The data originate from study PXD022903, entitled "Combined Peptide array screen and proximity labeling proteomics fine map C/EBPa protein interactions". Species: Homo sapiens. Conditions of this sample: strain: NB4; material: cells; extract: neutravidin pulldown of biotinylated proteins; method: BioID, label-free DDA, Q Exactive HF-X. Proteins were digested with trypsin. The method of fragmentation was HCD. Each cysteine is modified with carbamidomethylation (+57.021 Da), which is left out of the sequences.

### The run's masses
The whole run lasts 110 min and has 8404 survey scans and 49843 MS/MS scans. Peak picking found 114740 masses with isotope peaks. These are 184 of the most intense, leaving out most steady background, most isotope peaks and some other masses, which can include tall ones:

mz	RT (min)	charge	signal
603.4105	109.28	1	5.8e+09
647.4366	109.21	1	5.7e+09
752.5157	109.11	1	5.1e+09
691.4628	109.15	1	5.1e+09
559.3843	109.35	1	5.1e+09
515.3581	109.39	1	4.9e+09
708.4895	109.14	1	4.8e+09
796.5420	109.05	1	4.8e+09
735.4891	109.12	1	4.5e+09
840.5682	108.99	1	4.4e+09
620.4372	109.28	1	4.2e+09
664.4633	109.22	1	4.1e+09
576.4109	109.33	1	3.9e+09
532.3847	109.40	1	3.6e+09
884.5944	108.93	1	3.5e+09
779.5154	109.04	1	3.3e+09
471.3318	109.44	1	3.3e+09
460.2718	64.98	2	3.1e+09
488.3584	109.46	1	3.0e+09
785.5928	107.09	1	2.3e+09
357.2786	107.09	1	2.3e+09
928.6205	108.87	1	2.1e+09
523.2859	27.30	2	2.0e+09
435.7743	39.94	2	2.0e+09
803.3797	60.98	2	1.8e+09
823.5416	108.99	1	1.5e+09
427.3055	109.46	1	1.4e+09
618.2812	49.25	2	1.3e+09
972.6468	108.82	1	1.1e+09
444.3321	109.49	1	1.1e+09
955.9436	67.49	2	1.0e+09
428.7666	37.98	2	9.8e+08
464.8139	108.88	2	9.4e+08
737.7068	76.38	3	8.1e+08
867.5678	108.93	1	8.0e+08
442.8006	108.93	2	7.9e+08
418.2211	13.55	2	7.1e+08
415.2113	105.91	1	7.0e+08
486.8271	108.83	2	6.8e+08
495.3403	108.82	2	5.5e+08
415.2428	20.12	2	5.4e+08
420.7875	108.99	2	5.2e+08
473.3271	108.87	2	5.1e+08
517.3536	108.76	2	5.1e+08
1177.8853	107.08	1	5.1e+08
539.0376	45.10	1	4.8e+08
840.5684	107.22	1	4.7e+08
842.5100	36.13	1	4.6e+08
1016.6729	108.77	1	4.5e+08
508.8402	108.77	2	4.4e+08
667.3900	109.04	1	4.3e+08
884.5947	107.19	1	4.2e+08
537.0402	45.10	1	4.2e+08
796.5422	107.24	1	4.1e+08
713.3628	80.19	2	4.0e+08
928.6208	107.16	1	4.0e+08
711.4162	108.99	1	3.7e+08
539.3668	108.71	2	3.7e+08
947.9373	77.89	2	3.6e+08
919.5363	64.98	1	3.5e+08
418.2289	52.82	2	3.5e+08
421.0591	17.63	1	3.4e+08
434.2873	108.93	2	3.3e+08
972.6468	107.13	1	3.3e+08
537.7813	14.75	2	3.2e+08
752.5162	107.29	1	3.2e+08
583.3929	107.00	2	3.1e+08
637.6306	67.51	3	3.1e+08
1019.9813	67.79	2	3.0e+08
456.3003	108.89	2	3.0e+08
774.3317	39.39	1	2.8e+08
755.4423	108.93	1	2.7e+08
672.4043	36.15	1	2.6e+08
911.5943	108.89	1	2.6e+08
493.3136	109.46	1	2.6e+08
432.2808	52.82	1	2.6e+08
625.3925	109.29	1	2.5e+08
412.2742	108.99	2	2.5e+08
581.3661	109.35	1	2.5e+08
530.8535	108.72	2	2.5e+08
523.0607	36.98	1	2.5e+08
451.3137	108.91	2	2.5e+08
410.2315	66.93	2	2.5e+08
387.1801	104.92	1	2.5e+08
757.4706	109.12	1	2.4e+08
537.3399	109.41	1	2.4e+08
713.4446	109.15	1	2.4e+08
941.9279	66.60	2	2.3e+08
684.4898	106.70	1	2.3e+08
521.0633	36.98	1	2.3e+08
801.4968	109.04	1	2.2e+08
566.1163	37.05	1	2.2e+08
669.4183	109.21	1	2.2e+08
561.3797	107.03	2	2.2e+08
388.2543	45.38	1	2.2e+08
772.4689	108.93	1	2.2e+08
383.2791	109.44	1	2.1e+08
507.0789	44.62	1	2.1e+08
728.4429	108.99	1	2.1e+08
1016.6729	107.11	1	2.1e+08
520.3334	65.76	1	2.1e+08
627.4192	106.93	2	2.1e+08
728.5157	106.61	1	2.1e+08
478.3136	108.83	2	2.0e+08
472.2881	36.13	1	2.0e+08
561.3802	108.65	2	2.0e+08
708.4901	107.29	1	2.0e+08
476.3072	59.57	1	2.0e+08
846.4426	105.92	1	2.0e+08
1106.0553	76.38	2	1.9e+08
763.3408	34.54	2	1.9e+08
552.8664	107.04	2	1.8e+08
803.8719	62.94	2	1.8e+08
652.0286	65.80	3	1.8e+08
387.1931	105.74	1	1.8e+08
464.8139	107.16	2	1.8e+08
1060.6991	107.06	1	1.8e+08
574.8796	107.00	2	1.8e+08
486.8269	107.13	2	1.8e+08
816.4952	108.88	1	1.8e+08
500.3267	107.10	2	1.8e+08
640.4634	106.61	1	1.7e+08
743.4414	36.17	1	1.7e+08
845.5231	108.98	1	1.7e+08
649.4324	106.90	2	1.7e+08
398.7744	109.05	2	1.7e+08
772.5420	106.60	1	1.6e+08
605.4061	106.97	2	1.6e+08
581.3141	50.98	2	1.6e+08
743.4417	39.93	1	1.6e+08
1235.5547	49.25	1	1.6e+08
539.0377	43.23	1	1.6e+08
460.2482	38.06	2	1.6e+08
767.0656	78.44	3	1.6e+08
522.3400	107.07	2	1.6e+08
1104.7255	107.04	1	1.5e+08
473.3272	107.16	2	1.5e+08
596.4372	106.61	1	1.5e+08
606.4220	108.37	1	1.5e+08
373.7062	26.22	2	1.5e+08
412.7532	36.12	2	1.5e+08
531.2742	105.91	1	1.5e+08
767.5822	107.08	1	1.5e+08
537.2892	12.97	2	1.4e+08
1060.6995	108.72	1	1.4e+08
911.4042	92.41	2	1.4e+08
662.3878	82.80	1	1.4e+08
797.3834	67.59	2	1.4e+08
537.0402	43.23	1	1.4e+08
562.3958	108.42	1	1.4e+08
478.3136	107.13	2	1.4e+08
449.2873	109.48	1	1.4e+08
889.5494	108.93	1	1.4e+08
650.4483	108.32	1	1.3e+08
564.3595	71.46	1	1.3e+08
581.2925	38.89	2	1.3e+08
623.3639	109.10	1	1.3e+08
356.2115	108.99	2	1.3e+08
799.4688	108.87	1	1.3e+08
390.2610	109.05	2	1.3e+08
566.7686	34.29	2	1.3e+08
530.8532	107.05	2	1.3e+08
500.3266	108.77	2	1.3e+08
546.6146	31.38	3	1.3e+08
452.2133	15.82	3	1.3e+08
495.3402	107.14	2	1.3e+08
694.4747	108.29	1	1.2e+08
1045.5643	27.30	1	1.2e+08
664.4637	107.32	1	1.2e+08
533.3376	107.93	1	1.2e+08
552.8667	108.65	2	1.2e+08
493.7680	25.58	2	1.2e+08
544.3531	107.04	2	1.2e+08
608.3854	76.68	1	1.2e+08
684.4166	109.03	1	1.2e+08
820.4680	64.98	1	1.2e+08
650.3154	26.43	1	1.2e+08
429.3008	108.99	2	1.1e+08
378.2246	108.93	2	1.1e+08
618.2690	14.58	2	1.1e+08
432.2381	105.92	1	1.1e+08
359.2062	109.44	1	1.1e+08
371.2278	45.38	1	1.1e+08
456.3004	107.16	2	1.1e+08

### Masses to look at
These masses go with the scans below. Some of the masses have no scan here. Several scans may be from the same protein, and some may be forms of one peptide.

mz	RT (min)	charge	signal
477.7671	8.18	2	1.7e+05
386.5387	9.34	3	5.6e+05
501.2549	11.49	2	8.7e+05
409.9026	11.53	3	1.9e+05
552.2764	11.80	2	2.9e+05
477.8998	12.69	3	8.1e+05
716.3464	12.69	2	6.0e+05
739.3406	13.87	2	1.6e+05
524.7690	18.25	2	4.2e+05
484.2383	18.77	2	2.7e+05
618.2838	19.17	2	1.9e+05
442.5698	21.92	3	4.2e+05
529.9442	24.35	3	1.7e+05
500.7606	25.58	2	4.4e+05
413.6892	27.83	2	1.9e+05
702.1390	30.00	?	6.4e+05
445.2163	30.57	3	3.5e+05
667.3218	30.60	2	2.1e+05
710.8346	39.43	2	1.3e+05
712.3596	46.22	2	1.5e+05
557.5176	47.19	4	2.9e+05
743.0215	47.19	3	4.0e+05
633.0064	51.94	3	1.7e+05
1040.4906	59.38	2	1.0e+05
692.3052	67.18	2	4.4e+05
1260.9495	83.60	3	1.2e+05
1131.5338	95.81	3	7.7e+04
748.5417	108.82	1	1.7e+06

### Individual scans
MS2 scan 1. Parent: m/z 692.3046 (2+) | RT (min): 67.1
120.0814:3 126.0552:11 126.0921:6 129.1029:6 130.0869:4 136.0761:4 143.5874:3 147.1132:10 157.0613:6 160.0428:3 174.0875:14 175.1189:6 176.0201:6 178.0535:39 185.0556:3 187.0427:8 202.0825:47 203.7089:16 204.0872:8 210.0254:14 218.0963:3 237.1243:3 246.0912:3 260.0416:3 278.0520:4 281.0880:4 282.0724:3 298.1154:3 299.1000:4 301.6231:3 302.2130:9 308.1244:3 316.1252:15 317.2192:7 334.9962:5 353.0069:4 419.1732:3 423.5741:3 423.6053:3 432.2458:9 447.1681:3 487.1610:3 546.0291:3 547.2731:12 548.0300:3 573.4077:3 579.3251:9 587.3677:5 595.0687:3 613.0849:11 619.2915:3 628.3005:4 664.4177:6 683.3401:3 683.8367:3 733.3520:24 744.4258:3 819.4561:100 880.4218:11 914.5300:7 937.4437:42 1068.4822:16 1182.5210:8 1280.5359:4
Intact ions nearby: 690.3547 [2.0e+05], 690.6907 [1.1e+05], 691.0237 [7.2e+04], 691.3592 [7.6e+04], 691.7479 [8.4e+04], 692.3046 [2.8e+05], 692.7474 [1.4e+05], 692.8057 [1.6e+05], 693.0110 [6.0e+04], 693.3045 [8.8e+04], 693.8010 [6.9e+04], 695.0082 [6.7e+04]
Candidates:
1) NSNMGFWDDAVK | 0.99
Protein: GRB10-interacting GYF protein 2 (GIGYF2, Q6Y7W6)
Annotation:
ion	m/z
immonium F	120.08
y1-H2O	129.10
y1-NH3	130.09
y1	147.11
a2	174.09
b2-NH3	185.06
b2	202.08
b3-H2O	298.12
b3-NH3	299.10
b3	316.13
y3	317.22
a4	419.17
y4	432.25
b4	447.17
b5-NH3	487.16
y5	547.27
y6	733.35
y7	880.42
y8	937.44
y9	1068.48
y10	1182.52

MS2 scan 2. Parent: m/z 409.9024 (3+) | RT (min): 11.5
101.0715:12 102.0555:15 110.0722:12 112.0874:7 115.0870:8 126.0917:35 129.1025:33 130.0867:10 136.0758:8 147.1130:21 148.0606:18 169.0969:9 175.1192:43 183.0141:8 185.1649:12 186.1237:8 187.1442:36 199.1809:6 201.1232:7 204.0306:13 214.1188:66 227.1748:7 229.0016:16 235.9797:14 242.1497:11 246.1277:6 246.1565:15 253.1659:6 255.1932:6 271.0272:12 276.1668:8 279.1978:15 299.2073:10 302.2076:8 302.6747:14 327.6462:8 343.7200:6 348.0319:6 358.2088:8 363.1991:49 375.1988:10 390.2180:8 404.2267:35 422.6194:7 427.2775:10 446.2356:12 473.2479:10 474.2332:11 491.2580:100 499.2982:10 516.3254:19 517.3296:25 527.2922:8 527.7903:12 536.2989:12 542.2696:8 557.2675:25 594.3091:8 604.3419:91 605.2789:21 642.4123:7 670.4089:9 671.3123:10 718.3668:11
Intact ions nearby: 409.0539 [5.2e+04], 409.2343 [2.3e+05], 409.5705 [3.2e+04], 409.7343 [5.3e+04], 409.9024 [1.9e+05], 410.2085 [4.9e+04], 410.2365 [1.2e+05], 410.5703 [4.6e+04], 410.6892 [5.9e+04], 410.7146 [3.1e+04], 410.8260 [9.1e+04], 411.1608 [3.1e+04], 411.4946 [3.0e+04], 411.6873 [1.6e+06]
Candidates:
1) RQQEEILRR | 0.95
Protein: GRB10-interacting GYF protein 2 (GIGYF2, Q6Y7W6)
Annotation:
ion	m/z
immonium Q	101.07
immonium E	102.06
immonium R-NH3	112.09
y1	175.12
y4(2+)	279.20
b5-NH3(2+)	327.65
y5(2+)	343.72
precursor-NH3(3+)	404.23
y3-NH3	427.28
b8(2+)	527.29
y8-NH3(2+)	527.79
y8(2+)	536.30
b4	542.27
b5	671.31

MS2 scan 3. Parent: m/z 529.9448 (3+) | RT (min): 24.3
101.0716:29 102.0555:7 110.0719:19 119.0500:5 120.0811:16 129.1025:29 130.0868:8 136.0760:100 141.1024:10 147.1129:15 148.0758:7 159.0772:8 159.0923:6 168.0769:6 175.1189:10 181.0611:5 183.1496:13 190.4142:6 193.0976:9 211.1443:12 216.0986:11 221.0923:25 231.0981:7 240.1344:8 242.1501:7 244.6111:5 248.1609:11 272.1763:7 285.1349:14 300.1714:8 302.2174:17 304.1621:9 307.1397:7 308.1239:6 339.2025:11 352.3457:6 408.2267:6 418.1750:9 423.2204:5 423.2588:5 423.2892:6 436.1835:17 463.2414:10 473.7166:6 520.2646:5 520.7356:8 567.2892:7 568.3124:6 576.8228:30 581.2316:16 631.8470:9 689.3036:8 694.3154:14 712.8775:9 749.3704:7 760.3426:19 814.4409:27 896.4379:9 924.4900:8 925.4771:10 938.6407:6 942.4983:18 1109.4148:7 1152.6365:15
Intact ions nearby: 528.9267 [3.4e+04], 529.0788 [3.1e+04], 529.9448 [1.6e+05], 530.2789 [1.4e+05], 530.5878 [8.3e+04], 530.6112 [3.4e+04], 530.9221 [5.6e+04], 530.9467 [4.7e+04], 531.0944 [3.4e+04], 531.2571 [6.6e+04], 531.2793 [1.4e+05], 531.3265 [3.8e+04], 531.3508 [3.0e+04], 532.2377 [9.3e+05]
Candidates:
1) YGSQPLQSTQHITK | 0.99
Protein: Retroelement silencing factor 1 (RESF1, Q9HCM1)
Annotation:
ion	m/z
immonium Q	101.07
immonium H	110.07
y1-H2O	129.10
y1-NH3	130.09
immonium Y	136.08
y1	147.11
PL-CO internal	183.15
a2	193.10
PL internal	211.14
SQ internal	216.10
b2	221.09
LQ internal	242.15
y2	248.16
b3	308.12
QPL internal	339.20
b4-H2O	418.18
b4	436.18
y8-NH3(2+)	463.24
y10-NH3(2+)	568.31
y10(2+)	576.82
y11-H2O(2+)	631.85
y13(2+)	712.88
y7	814.44
y8-H2O	924.49
y8-NH3	925.48
y8	942.50
y10	1152.64
Probably co-isolated: HQEGEIFDTEKEK, charge 3, m/z 530.59; its peaks: b5 581.23, b6 694.32, y6 749.37, y7 896.44

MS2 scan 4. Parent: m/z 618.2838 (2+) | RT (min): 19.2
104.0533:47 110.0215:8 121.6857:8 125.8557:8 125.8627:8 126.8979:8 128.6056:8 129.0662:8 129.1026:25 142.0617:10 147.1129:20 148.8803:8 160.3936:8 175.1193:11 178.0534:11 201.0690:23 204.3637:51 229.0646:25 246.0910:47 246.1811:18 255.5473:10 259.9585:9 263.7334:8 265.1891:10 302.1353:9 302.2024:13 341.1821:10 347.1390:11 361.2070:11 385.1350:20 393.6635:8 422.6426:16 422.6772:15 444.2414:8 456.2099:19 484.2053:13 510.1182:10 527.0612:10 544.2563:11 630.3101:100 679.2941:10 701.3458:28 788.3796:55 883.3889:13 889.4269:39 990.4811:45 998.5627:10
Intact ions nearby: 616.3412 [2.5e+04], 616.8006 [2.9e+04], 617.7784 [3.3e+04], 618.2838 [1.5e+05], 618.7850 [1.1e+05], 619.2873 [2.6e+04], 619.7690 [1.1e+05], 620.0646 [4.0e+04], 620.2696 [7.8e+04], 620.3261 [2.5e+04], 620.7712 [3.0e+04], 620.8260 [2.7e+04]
Candidates:
1) MNTTSAPGDDVK | 0.99
Protein: Dedicator of cytokinesis protein 2 (DOCK2, Q92608)
Annotation:
ion	m/z
immonium M	104.05
y1-H2O	129.10
y1	147.11
b2-NH3	229.06
b2	246.09
y2	246.18
b3	347.14
y3	361.21
PGDD internal	385.14
PGDDV internal	484.21
y6	630.31
y7	701.35
y8	788.38
y9	889.43
y10	990.48

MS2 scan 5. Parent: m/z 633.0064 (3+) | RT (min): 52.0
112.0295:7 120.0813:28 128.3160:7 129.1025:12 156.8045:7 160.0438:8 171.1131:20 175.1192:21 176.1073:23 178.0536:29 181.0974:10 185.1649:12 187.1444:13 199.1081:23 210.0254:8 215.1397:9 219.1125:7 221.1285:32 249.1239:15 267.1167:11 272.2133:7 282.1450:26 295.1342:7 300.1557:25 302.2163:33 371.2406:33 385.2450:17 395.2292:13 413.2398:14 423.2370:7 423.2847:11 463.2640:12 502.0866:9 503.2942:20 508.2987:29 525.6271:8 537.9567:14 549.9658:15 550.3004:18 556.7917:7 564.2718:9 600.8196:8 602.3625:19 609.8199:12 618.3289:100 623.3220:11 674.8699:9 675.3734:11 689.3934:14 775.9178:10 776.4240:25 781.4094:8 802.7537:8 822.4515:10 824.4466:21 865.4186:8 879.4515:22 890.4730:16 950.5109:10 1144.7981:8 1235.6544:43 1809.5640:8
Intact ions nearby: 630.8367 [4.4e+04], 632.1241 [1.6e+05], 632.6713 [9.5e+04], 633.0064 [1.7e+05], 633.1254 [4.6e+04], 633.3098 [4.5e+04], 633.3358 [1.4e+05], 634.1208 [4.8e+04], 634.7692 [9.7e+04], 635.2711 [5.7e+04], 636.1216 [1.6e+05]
Candidates: unassigned

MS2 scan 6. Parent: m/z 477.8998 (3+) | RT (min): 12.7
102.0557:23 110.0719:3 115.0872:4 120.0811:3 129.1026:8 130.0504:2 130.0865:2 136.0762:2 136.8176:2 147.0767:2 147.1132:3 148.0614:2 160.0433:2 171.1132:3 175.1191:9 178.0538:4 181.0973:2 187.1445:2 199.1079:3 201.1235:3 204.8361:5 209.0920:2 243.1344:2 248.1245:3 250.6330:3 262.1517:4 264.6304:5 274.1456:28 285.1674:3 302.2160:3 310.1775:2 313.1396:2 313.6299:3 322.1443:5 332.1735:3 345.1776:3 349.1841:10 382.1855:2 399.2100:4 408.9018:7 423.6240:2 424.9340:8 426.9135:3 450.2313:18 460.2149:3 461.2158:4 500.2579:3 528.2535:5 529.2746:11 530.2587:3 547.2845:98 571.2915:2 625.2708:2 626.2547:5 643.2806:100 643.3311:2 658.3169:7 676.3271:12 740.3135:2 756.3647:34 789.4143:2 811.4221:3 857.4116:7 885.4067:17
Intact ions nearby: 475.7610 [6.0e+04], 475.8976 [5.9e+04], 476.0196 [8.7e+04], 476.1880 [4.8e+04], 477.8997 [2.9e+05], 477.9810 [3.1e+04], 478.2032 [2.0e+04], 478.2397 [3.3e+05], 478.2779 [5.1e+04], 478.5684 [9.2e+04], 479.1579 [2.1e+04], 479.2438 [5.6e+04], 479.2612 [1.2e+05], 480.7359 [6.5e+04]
Candidates:
1) RQNEDIEPTSSR | 0.99
Protein: WD repeat-containing protein 70 (WDR70, Q9NW82)
Annotation:
ion	m/z
immonium E	102.06
PT-CO internal	171.11
y1	175.12
PT-H2O internal	181.10
PT internal	199.11
IE internal	243.13
y2	262.15
b4(2+)	264.63
y5(2+)	274.15
b2	285.17
b5-H2O(2+)	313.14
b5-NH3(2+)	313.63
b5(2+)	322.14
y3	349.18
b3-NH3	382.19
b3	399.21
y4	450.23
a4	500.26
b4	528.25
y5-H2O	529.27
y5-NH3	530.26
y5	547.28
b5-H2O	625.27
b5-NH3	626.25
b5	643.28
y6-H2O	658.32
y6	676.33
b6	756.36
y7	789.41
a7	857.41
b7	885.41

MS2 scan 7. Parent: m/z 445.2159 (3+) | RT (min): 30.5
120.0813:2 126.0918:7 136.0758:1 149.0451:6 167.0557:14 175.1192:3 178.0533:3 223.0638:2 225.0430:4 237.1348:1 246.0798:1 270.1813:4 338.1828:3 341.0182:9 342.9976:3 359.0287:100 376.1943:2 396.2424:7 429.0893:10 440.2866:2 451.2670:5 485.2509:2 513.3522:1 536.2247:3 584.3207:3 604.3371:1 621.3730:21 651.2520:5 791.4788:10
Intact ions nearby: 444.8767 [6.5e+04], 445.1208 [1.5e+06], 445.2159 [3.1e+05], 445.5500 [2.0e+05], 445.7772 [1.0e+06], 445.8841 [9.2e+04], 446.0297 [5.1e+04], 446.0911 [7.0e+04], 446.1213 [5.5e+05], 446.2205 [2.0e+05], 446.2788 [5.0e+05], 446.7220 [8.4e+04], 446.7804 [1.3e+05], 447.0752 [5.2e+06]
Candidates:
1) VHTFVVDCSNR | 0.90
Protein: Estradiol 17-beta-dehydrogenase 11 (HSD17B11, Q8NBQ5)
Annotation:
ion	m/z
immonium F	120.08
y1	175.12
b2	237.13
b3	338.18
y3	376.19
b4	485.25
y4	536.22
b5	584.32
y5	651.25

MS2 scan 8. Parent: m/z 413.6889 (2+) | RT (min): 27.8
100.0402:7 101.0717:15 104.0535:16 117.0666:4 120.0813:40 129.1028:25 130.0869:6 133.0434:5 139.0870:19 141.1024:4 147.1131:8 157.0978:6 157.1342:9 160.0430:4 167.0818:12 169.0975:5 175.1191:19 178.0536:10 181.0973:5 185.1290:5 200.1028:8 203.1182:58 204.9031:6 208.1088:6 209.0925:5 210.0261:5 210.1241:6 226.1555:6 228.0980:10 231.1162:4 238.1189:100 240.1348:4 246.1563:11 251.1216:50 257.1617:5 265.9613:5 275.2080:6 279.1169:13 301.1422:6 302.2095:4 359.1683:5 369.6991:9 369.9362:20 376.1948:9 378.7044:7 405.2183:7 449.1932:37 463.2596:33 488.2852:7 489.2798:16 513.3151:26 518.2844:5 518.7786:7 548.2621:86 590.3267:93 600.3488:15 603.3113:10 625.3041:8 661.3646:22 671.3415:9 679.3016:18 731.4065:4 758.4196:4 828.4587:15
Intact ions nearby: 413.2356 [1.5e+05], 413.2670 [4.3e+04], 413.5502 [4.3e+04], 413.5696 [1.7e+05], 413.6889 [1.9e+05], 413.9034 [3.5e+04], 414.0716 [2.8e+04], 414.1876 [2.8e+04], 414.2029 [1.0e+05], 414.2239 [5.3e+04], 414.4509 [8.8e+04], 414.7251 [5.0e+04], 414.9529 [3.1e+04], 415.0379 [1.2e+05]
Candidates:
1) FMVGCGR | 0.95
Protein: PHD finger protein 3 (PHF3, Q92576)
Annotation:
ion	m/z
immonium M	104.05
immonium F	120.08
immonium C(cam)	133.04
y1	175.12
a2	251.12
b2	279.12
y4	449.19
y5	548.26
y6	679.30

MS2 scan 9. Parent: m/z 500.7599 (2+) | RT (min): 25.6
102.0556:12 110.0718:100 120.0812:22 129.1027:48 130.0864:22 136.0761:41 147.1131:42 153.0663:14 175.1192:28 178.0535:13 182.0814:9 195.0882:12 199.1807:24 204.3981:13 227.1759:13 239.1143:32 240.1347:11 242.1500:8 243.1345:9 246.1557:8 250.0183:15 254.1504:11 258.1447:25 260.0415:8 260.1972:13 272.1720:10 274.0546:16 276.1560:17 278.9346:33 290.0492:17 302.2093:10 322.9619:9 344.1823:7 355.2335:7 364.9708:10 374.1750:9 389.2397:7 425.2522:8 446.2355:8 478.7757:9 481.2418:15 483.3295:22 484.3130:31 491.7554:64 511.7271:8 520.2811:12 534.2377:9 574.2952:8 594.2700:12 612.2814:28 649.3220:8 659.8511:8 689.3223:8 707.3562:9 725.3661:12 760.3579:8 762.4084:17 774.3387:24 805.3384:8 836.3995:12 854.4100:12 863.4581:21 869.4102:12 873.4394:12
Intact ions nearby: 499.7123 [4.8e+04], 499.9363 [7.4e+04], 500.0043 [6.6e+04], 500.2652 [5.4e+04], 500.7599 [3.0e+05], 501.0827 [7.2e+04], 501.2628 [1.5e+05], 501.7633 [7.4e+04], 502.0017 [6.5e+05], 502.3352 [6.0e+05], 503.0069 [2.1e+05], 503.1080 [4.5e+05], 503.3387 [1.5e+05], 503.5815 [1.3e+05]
Candidates:
1) HTIEMIEK | 0.99
Protein: PHD finger protein 3 (PHF3, Q92576)
Annotation:
ion	m/z
immonium E	102.06
immonium H	110.07
y1-H2O	129.10
y1-NH3	130.09
y1	147.11
b2	239.11
IE internal	243.13
y2-H2O	258.14
y2	276.16
TIE internal	344.18
IEM internal	374.18
y3	389.24
b4	481.24
precursor-H2O(2+)	491.76
y4	520.28
b5-H2O	594.27
b5	612.28
y5	649.32
b6-H2O	707.36
b6	725.37
y6	762.41
b7-H2O	836.40
b7	854.41
y7	863.46

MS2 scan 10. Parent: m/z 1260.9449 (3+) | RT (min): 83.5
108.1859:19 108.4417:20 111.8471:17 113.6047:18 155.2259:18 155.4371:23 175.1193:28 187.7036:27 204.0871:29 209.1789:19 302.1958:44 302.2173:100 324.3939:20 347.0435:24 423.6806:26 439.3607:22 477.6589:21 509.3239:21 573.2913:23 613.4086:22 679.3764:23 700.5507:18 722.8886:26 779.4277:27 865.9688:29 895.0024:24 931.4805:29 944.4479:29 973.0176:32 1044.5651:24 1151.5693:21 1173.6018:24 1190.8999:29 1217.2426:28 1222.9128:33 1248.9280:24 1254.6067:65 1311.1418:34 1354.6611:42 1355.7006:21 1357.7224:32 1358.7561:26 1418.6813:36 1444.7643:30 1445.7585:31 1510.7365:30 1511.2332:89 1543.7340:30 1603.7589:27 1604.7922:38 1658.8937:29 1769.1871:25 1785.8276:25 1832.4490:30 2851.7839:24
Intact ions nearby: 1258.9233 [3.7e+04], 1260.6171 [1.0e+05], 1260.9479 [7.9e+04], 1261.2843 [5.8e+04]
Candidates:
1) LPSSSTWGQQSN[Deamidated]TTACQSQATLSLAEIQKLEEER at M+1 | 0.60
2) LPSSSTWGQQSNTTACQ[Deamidated]SQATLSLAEIQKLEEER at M+1 | 0.25
Protein: GRB10-interacting GYF protein 2 (GIGYF2, Q6Y7W6)
Annotation (first sequence):
ion	m/z
y1	175.12
b6	573.29
y11(2+)	679.38
y12(2+)	722.89
y13(2+)	779.43
y7	931.48
b9	944.45
y17(2+)	973.02
y8	1044.57
y9	1173.60
y33(3+)	1222.91
precursor-H2O(3+)	1254.61
y23(2+)	1311.14
y24(2+)	1354.66
y11	1357.72
y25(2+)	1418.68
y12	1444.76
y12 isotope	1445.76
y27(2+)	1511.23
y14	1658.89

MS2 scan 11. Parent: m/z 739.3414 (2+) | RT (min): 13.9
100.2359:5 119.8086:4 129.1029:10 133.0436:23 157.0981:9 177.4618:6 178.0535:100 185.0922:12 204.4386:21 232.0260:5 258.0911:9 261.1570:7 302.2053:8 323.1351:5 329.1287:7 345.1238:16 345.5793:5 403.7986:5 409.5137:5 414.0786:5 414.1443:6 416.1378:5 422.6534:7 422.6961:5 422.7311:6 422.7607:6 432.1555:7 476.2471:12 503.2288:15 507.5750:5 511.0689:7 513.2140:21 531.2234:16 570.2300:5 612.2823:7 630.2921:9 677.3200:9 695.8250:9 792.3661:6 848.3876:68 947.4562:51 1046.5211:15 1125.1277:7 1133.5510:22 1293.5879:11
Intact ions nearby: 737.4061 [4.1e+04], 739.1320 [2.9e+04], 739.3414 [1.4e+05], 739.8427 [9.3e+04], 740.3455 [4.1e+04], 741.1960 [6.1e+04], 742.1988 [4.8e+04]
Candidates:
1) SPCSVVGNSNSQNK | 0.99
Protein: Retroelement silencing factor 1 (RESF1, Q9HCM1)
Annotation:
ion	m/z
y1-H2O	129.10
immonium C(cam)	133.04
a2	157.10
b2	185.09
PC internal	258.09
y2	261.16
b3	345.12
b4-H2O	414.14
b4	432.16
y4	476.25
a5	503.23
b5-H2O	513.21
b5	531.22
b6-H2O	612.28
b6	630.29
y6	677.32
y13(2+)	695.83
y8	848.39
y9	947.46
y10	1046.52
y11	1133.55
y12	1293.59

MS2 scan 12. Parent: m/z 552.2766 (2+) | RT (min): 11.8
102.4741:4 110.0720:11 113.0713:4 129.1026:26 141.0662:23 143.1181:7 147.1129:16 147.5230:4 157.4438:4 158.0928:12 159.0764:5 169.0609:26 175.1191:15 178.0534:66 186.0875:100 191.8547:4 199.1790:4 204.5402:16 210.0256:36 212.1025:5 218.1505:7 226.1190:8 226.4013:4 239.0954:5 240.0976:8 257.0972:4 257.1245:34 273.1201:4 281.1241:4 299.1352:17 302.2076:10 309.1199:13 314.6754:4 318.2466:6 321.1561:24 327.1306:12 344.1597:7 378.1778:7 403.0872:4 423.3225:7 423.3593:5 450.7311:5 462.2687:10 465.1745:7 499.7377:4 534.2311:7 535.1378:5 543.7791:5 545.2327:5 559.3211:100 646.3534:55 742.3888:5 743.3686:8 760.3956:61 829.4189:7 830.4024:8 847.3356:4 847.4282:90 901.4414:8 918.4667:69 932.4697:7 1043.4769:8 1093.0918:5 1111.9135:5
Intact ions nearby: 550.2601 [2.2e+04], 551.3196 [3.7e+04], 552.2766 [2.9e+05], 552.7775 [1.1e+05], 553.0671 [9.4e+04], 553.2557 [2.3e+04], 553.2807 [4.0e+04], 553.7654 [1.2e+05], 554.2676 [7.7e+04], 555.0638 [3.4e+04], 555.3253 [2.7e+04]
Candidates:
1) ANASNSPSSLR | 0.99
Protein: BEN domain-containing protein 3 (BEND3, Q5T5X7)
Annotation:
ion	m/z
AS-H2O internal	141.07
a2	158.09
AS internal	159.08
b2-NH3	169.06
y1	175.12
b2	186.09
b3-NH3	240.10
b3	257.12
NAS internal	273.12
NSP-H2O internal	281.12
NSP internal	299.14
y6-H2O(2+)	314.68
b4-NH3	327.13
b4	344.16
y9-H2O(2+)	450.73
y4	462.27
b6	545.23
y5	559.32
y6	646.35
y7-H2O	742.39
y7-NH3	743.37
y7	760.40
y8-H2O	829.42
y8-NH3	830.40
y8	847.43
y9-NH3	901.44
y9	918.47

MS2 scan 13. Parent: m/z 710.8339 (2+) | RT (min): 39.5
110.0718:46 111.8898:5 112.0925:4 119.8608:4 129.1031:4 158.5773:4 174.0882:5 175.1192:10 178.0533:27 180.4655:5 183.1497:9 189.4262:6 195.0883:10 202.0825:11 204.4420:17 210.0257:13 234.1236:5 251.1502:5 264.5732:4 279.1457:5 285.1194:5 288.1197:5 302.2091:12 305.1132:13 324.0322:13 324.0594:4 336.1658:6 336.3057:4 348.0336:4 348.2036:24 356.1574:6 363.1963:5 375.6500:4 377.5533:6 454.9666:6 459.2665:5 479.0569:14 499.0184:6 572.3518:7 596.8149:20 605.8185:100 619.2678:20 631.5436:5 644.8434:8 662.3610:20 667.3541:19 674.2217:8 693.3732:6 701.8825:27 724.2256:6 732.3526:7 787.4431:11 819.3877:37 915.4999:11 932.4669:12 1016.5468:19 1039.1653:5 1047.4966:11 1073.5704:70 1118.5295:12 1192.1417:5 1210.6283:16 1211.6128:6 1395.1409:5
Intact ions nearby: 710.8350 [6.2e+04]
Candidates:
1) NSTADISIGEEER | 0.99
Protein: Bromodomain adjacent to zinc finger domain protein 1A (BAZ1A, Q9NRL2)
Annotation:
ion	m/z
a2	174.09
y1	175.12
b2	202.08
b3-H2O	285.12
b4-H2O	356.16
y5	619.27
y6	732.35
y7	819.39
y8	932.47
y9	1047.50
y10	1118.53

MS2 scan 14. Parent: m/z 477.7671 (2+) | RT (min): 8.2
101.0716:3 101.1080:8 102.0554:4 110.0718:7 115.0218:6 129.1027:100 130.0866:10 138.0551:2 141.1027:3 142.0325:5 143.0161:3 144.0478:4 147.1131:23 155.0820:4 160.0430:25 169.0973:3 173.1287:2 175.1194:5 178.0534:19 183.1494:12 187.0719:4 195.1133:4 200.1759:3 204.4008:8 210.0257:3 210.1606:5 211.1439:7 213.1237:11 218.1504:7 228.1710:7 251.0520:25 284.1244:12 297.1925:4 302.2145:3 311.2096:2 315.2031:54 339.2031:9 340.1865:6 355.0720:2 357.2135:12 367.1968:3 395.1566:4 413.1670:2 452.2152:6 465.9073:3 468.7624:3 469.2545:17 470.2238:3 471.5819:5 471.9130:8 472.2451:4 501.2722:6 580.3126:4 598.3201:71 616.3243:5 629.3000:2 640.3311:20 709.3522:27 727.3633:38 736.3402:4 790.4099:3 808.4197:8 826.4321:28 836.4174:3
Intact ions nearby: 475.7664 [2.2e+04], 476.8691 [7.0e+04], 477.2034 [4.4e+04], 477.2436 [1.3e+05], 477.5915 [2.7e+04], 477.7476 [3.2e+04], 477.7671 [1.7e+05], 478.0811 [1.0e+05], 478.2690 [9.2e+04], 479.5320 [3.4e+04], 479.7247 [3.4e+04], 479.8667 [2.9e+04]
Candidates:
1) KVEPGEPAK | 0.99
Protein: UPF0690 protein C1orf52 (C1orf52, Q8N6N3)
Annotation:
ion	m/z
a1	101.11
immonium E	102.06
y1-H2O	129.10
y1-NH3	130.09
PA-CO internal	141.10
y1	147.11
PG internal	155.08
PA internal	169.10
GE internal	187.07
a2	200.18
b2-H2O	210.16
b2-NH3	211.14
y2	218.15
b2	228.17
EPG internal	284.12
y3-H2O	297.19
y3	315.20
b3-H2O	339.20
b3-NH3	340.19
b3	357.21
EPGE internal	413.17
PGEPA internal	452.22
precursor-H2O(2+)	468.76
precursor-NH3(2+)	469.25
y5	501.27
y6-H2O	580.31
y6	598.32
b6	640.33
y7-H2O	709.35
y7	727.36
b8-H2O	790.41
b8	808.42
y8	826.43

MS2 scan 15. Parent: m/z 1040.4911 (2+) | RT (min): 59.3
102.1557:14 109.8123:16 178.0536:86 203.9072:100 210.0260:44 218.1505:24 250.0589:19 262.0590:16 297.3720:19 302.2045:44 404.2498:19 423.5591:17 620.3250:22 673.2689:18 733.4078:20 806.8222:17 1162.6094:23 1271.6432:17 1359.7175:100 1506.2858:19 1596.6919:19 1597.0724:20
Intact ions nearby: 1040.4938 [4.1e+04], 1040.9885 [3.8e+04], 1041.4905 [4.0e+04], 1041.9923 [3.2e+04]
Candidates:
1) IMDSCNPTSNQVLDTSVAK | 0.90
Protein: Retroelement silencing factor 1 (RESF1, Q9HCM1)
Annotation:
ion	m/z
y2	218.15
y4	404.25
y6	620.33
y7	733.41
y13	1359.72

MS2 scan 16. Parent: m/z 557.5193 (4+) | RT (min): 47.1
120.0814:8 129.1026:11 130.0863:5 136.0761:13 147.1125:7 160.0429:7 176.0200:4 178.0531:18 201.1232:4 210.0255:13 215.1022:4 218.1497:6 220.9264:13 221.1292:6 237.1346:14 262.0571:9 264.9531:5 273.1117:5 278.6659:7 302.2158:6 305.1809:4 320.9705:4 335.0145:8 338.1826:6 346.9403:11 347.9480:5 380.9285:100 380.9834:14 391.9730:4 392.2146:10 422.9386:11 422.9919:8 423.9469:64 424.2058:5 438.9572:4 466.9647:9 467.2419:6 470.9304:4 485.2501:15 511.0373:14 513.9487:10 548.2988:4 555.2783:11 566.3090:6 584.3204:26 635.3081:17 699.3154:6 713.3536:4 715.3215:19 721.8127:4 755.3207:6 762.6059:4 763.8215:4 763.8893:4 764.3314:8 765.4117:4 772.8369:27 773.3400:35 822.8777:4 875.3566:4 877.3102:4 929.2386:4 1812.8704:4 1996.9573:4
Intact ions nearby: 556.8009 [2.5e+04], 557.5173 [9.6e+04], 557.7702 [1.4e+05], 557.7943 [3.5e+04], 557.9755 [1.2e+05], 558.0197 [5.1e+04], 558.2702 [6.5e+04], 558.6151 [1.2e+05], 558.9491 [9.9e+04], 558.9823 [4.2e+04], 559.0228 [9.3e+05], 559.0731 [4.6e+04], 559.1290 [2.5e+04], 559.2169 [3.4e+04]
Relative to scan 7, the neutral mass is about 893.42 Da heavier. The peaks in common include that scan's b2, b3, b4 and b5.
Candidates:
1) VHTFVVDCSNREDIYSSAK | 0.99
Protein: Estradiol 17-beta-dehydrogenase 11 (HSD17B11, Q8NBQ5)
Annotation:
ion	m/z
immonium F	120.08
y1-H2O	129.10
y1-NH3	130.09
immonium Y	136.08
y1	147.11
y2-NH3	201.12
y2	218.15
b2	237.13
y3	305.18
b3	338.18
y4	392.21
b4-H2O	467.24
b4	485.25
y5	555.28
b5-H2O	566.31
b5	584.32
y11(2+)	635.31
y12(2+)	715.32
y13(2+)	772.84
y13(2+) isotope	773.34

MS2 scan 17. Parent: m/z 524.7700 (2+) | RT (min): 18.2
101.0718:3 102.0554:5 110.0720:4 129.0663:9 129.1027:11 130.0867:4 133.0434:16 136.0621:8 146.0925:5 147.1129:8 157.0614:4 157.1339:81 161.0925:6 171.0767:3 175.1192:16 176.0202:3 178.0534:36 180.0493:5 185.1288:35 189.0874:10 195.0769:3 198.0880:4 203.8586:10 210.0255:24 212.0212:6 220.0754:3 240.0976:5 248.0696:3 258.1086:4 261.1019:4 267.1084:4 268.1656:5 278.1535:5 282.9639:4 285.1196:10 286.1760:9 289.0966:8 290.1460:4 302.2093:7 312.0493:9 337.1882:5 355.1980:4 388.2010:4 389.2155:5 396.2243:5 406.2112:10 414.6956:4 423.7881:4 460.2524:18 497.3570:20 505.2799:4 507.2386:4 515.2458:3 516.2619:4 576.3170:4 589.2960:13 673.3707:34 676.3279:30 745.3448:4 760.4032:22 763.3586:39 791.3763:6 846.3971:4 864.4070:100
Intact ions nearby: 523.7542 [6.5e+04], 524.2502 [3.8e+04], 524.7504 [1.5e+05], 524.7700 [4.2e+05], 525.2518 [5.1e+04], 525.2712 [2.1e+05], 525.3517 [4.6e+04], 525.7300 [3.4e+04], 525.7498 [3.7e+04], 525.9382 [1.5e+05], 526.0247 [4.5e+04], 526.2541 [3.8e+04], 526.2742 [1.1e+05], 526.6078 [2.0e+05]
Candidates:
1) AITSSEAVDR | 0.99
Protein: RNA-binding protein 48 (RBM48, Q5RL73)
Annotation:
ion	m/z
immonium E	102.06
a2	157.13
TS-CO internal	161.09
TS-H2O internal	171.08
y1	175.12
b2	185.13
TS internal	189.09
b3-H2O	268.17
b3	286.18
y2	290.15
b4-H2O	355.20
y3	389.22
y4	460.25
y5	589.30
y6	676.33
y7-H2O	745.34
y7	763.36
y8-H2O	846.40
y8	864.41
Probably co-isolated: AGCSPAVQMK, charge 2, m/z 524.75; its peaks: b2 129.07, y1 147.11, y2 278.15, b3 289.10, y3 406.21, y4 505.28, y5 576.32, y6 673.37, y7 760.40

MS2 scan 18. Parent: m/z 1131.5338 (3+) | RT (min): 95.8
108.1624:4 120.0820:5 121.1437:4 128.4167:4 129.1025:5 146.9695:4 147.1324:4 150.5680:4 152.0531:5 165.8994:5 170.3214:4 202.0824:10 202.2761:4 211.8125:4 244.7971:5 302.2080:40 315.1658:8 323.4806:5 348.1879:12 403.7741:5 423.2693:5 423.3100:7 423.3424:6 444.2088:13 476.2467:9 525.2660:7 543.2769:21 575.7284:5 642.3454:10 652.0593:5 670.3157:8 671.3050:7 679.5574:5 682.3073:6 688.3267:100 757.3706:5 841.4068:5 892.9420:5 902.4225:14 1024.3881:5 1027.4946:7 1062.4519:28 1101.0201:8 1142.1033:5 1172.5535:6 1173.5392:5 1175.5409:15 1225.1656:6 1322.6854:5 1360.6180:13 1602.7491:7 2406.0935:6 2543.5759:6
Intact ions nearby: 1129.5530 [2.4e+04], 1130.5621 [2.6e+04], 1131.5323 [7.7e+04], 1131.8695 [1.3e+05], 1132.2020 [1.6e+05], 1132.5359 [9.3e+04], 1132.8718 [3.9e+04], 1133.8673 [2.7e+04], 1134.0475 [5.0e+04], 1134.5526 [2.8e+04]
Candidates:
1) SNLEVVDTSTFGPESNILENAICDVPDQNSK | 0.90
Protein: PHD finger protein 3 (PHF3, Q92576)
Annotation:
ion	m/z
immonium F	120.08
y1-H2O	129.10
b2	202.08
b3	315.17
y3	348.19
b4	444.21
y4	476.25
b5-H2O	525.27
b5	543.28
b6	642.35
y6-H2O	670.32
y6-NH3	671.31
y6	688.33
b7	757.37
y8	902.42
y9	1062.45
y10	1175.54
y12	1360.62
y14	1602.75

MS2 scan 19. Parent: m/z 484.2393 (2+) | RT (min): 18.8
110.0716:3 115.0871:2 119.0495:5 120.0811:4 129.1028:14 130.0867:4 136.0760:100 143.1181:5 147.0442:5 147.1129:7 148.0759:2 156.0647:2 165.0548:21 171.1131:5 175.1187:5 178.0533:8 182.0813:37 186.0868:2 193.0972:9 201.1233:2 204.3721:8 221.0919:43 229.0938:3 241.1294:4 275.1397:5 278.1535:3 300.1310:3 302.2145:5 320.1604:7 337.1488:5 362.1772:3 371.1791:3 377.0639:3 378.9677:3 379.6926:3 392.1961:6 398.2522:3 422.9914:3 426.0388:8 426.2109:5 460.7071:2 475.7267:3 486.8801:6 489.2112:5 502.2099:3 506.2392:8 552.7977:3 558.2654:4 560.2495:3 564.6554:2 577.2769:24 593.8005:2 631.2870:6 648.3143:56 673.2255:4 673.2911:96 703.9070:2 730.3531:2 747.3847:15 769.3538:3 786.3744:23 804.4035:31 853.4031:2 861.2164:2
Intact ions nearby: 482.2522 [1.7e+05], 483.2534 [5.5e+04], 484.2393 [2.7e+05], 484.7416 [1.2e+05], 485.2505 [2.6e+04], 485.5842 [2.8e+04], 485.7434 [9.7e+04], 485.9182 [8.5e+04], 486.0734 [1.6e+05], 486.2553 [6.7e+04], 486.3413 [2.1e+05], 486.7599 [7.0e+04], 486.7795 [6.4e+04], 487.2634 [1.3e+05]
Candidates:
1) YGVAANNMK | 0.99
Protein: PHD finger protein 3 (PHF3, Q92576)
Annotation:
ion	m/z
y1-H2O	129.10
y1-NH3	130.09
immonium Y	136.08
VA-CO internal	143.12
y1	147.11
VA internal	171.11
AN internal	186.09
a2	193.10
b2	221.09
NN internal	229.09
y2	278.15
ANN internal	300.13
b3	320.16
y3	392.20
precursor-NH3(2+)	475.73
y4-NH3	489.21
y4	506.24
b6-H2O	558.27
y5-NH3	560.25
y5	577.28
y6-NH3	631.29
y6	648.31
b7-NH3	673.29
y7-NH3	730.35
y7	747.38
y8	804.40

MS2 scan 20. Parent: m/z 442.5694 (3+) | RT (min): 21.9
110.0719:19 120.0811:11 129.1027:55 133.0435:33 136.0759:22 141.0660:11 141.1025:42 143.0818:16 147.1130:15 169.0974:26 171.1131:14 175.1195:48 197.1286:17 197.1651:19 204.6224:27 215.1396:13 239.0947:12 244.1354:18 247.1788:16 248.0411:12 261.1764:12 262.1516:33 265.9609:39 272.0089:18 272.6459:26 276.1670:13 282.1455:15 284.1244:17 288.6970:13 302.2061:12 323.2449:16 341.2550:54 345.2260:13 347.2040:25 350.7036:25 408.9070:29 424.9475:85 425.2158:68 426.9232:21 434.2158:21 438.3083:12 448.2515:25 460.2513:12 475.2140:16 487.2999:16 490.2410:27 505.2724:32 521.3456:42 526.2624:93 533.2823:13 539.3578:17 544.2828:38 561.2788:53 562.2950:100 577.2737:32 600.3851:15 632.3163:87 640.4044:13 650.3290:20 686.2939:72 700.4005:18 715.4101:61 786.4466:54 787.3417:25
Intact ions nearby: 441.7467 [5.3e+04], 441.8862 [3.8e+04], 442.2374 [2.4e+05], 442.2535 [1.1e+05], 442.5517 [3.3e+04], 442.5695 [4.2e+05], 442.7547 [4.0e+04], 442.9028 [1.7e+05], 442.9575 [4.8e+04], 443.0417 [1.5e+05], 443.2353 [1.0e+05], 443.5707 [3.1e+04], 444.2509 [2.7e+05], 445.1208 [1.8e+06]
Candidates:
1) KVIPTTCTYSR | 0.99
Protein: WD repeat-containing protein 70 (WDR70, Q9NW82)
Annotation:
ion	m/z
immonium C(cam)	133.04
immonium Y	136.08
y1	175.12
b5-H2O(2+)	261.18
y2	262.15
b3-H2O	323.24
b3	341.26
y3	425.22
b4	438.31
b5-H2O	521.35
y4	526.26
b5	539.36
b6	640.40
y5	686.29
y6	787.34

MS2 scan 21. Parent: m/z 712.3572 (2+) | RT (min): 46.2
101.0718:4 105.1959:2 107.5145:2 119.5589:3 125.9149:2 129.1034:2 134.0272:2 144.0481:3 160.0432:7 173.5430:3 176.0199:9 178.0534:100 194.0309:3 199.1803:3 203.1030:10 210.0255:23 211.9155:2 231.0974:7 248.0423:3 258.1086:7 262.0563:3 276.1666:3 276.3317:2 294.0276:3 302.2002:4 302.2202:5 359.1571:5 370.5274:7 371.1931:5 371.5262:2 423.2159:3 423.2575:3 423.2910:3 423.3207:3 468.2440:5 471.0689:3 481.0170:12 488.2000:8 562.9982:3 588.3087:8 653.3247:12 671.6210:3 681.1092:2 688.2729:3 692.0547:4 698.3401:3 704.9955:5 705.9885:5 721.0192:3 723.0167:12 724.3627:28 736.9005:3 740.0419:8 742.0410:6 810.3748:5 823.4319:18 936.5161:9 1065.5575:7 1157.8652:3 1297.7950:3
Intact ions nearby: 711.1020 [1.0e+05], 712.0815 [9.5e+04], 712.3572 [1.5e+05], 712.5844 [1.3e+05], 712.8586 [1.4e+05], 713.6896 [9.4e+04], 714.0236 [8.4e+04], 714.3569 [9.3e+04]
Candidates:
1) TEQELVAGQFSSK | 0.99
Protein: Retroelement silencing factor 1 (RESF1, Q9HCM1)
Annotation:
ion	m/z
immonium Q	101.07
y1-H2O	129.10
a2	203.10
b2	231.10
b3	359.16
QEL internal	371.19
y4	468.24
b4	488.20
y11-H2O(2+)	588.31
y6	653.32
y7	724.36
y8	823.43
y9	936.52
y10	1065.56

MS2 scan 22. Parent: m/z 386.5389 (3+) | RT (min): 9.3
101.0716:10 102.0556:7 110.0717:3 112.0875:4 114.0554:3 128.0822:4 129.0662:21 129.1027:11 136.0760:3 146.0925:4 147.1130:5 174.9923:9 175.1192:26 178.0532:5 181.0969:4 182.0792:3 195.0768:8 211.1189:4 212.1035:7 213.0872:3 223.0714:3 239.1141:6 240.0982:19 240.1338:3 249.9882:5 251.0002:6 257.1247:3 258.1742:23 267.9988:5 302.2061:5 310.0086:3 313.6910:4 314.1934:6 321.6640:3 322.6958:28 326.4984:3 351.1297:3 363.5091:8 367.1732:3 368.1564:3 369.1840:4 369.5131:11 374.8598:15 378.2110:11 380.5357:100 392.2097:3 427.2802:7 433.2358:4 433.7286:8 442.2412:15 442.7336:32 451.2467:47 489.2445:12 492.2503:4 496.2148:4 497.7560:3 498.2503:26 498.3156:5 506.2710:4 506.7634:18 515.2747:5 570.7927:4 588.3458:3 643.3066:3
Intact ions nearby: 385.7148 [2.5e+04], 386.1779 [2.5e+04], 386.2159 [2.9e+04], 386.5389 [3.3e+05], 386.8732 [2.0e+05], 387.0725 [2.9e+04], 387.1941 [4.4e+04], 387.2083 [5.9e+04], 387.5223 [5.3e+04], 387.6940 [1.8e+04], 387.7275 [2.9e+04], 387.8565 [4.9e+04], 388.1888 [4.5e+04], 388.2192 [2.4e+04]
Candidates:
1) QQQEEALRR | 0.98
Protein: GRB10-interacting GYF protein 2 (GIGYF2, Q6Y7W6)
Annotation:
ion	m/z
a1	101.07
immonium E	102.06
immonium R-NH3	112.09
y1	175.12
b2-H2O	239.11
b2-NH3	240.10
b2	257.12
y4(2+)	258.17
y5-H2O(2+)	313.69
y2-NH3	314.19
y5(2+)	322.70
b3-H2O	367.17
b3-NH3	368.16
y6-H2O(2+)	378.21
precursor-H2O(3+)	380.54
y3-NH3	427.28
y7-H2O(2+)	442.24
y7-NH3(2+)	442.73
y7(2+)	451.25
b8(2+)	492.25
b4-H2O	496.21
y4-NH3	498.32
y8-H2O(2+)	506.27
y8-NH3(2+)	506.76
y8(2+)	515.27

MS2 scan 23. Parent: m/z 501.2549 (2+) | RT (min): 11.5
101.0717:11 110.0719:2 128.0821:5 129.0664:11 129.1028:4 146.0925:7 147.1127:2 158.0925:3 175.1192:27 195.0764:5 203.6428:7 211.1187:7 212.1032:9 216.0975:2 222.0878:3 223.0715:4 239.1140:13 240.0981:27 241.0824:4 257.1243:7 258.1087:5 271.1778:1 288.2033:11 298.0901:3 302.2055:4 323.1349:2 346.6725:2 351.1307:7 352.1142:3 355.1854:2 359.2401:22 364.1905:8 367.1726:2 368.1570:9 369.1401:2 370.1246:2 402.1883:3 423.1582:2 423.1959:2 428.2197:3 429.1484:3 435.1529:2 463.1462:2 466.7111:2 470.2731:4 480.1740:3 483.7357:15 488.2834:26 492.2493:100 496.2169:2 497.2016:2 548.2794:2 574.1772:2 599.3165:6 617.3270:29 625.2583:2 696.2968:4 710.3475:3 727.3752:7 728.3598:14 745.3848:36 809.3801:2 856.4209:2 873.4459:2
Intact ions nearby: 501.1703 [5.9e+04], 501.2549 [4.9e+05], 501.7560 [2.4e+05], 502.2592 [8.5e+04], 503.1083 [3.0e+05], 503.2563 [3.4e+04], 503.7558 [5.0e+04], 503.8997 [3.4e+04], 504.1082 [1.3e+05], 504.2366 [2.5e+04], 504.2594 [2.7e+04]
Candidates:
1) QQQEEALR | 0.99
Protein: GRB10-interacting GYF protein 2 (GIGYF2, Q6Y7W6)
Annotation:
ion	m/z
a1	101.07
y1-NH3	158.09
y1	175.12
b2-H2O	239.11
b2-NH3	240.10
b2	257.12
QE internal	258.11
y2-NH3	271.18
y2	288.20
y3	359.24
y6-H2O(2+)	364.19
b3-H2O	367.17
b3-NH3	368.16
y7-H2O(2+)	428.22
y4-H2O	470.27
y4	488.28
precursor-H2O(2+)	492.25
b4-H2O	496.22
b4-NH3	497.20
y5-H2O	599.32
y5	617.33
b5-H2O	625.26
b6-H2O	696.30
y6-H2O	727.38
y6-NH3	728.36
y6	745.38
b7-H2O	809.38
y7-NH3	856.42
y7	873.45

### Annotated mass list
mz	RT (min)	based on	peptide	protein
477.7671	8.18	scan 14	KVEPGEPAK	C1orf52
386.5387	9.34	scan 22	QQQEEALRR	GIGYF2
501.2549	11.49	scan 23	QQQEEALR	GIGYF2
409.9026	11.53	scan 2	RQQEEILRR	GIGYF2
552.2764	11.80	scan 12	ANASNSPSSLR	BEND3
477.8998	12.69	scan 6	RQNEDIEPTSSR	WDR70
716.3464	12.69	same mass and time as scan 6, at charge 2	RQNEDIEPTSSR	WDR70
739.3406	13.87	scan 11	SPCSVVGNSNSQNK	RESF1
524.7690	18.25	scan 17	AITSSEAVDR	RBM48
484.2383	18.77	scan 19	YGVAANNMK	PHF3
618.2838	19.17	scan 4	MNTTSAPGDDVK	DOCK2
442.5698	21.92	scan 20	KVIPTTCTYSR	WDR70
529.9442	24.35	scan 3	YGSQPLQSTQHITK	RESF1
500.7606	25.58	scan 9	HTIEMIEK	PHF3
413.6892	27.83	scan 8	FMVGCGR	PHF3
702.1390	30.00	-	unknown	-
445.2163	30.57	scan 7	VHTFVVDCSNR	HSD17B11
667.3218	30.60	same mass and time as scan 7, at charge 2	VHTFVVDCSNR	HSD17B11
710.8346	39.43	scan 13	NSTADISIGEEER	BAZ1A
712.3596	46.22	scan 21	TEQELVAGQFSSK	RESF1
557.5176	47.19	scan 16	VHTFVVDCSNREDIYSSAK	HSD17B11
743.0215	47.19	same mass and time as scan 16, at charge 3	VHTFVVDCSNREDIYSSAK	HSD17B11
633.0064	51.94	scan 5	unknown	-
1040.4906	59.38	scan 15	IMDSCNPTSNQVLDTSVAK	RESF1
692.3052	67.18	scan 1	NSNMGFWDDAVK	GIGYF2
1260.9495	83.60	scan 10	LPSSSTWGQQSN[Deamidated]TTACQSQATLSLAEIQKLEEER at M+1 (uncertain)	GIGYF2
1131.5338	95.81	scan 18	SNLEVVDTSTFGPESNILENAICDVPDQNSK	PHF3
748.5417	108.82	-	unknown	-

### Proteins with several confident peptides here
- Scans 1, 2, 10, 22 and 23: 5 peptides of GRB10-interacting GYF protein 2 (GIGYF2, Q6Y7W6). These scans cover residues 763-771, 814-822, 923-956 and 1073-1084 of its 1299 residues.
- Scans 3, 11, 15 and 21: 4 peptides of Retroelement silencing factor 1 (RESF1, Q9HCM1). These scans cover residues 286-299, 372-390, 715-728 and 1270-1282 of its 1747 residues.
- Scans 6 and 20: 2 peptides of WD repeat-containing protein 70 (WDR70, Q9NW82). These scans cover residues 75-86 and 332-342 of its 654 residues.
- Scans 7 and 16: 2 peptides of Estradiol 17-beta-dehydrogenase 11 (HSD17B11, Q8NBQ5). These scans cover residues 87-105 of its 300 residues.
- Scans 8, 9, 18 and 19: 4 peptides of PHD finger protein 3 (PHF3, Q92576). These scans cover residues 419-449, 731-737, 1033-1040 and 1298-1306 of its 2039 residues.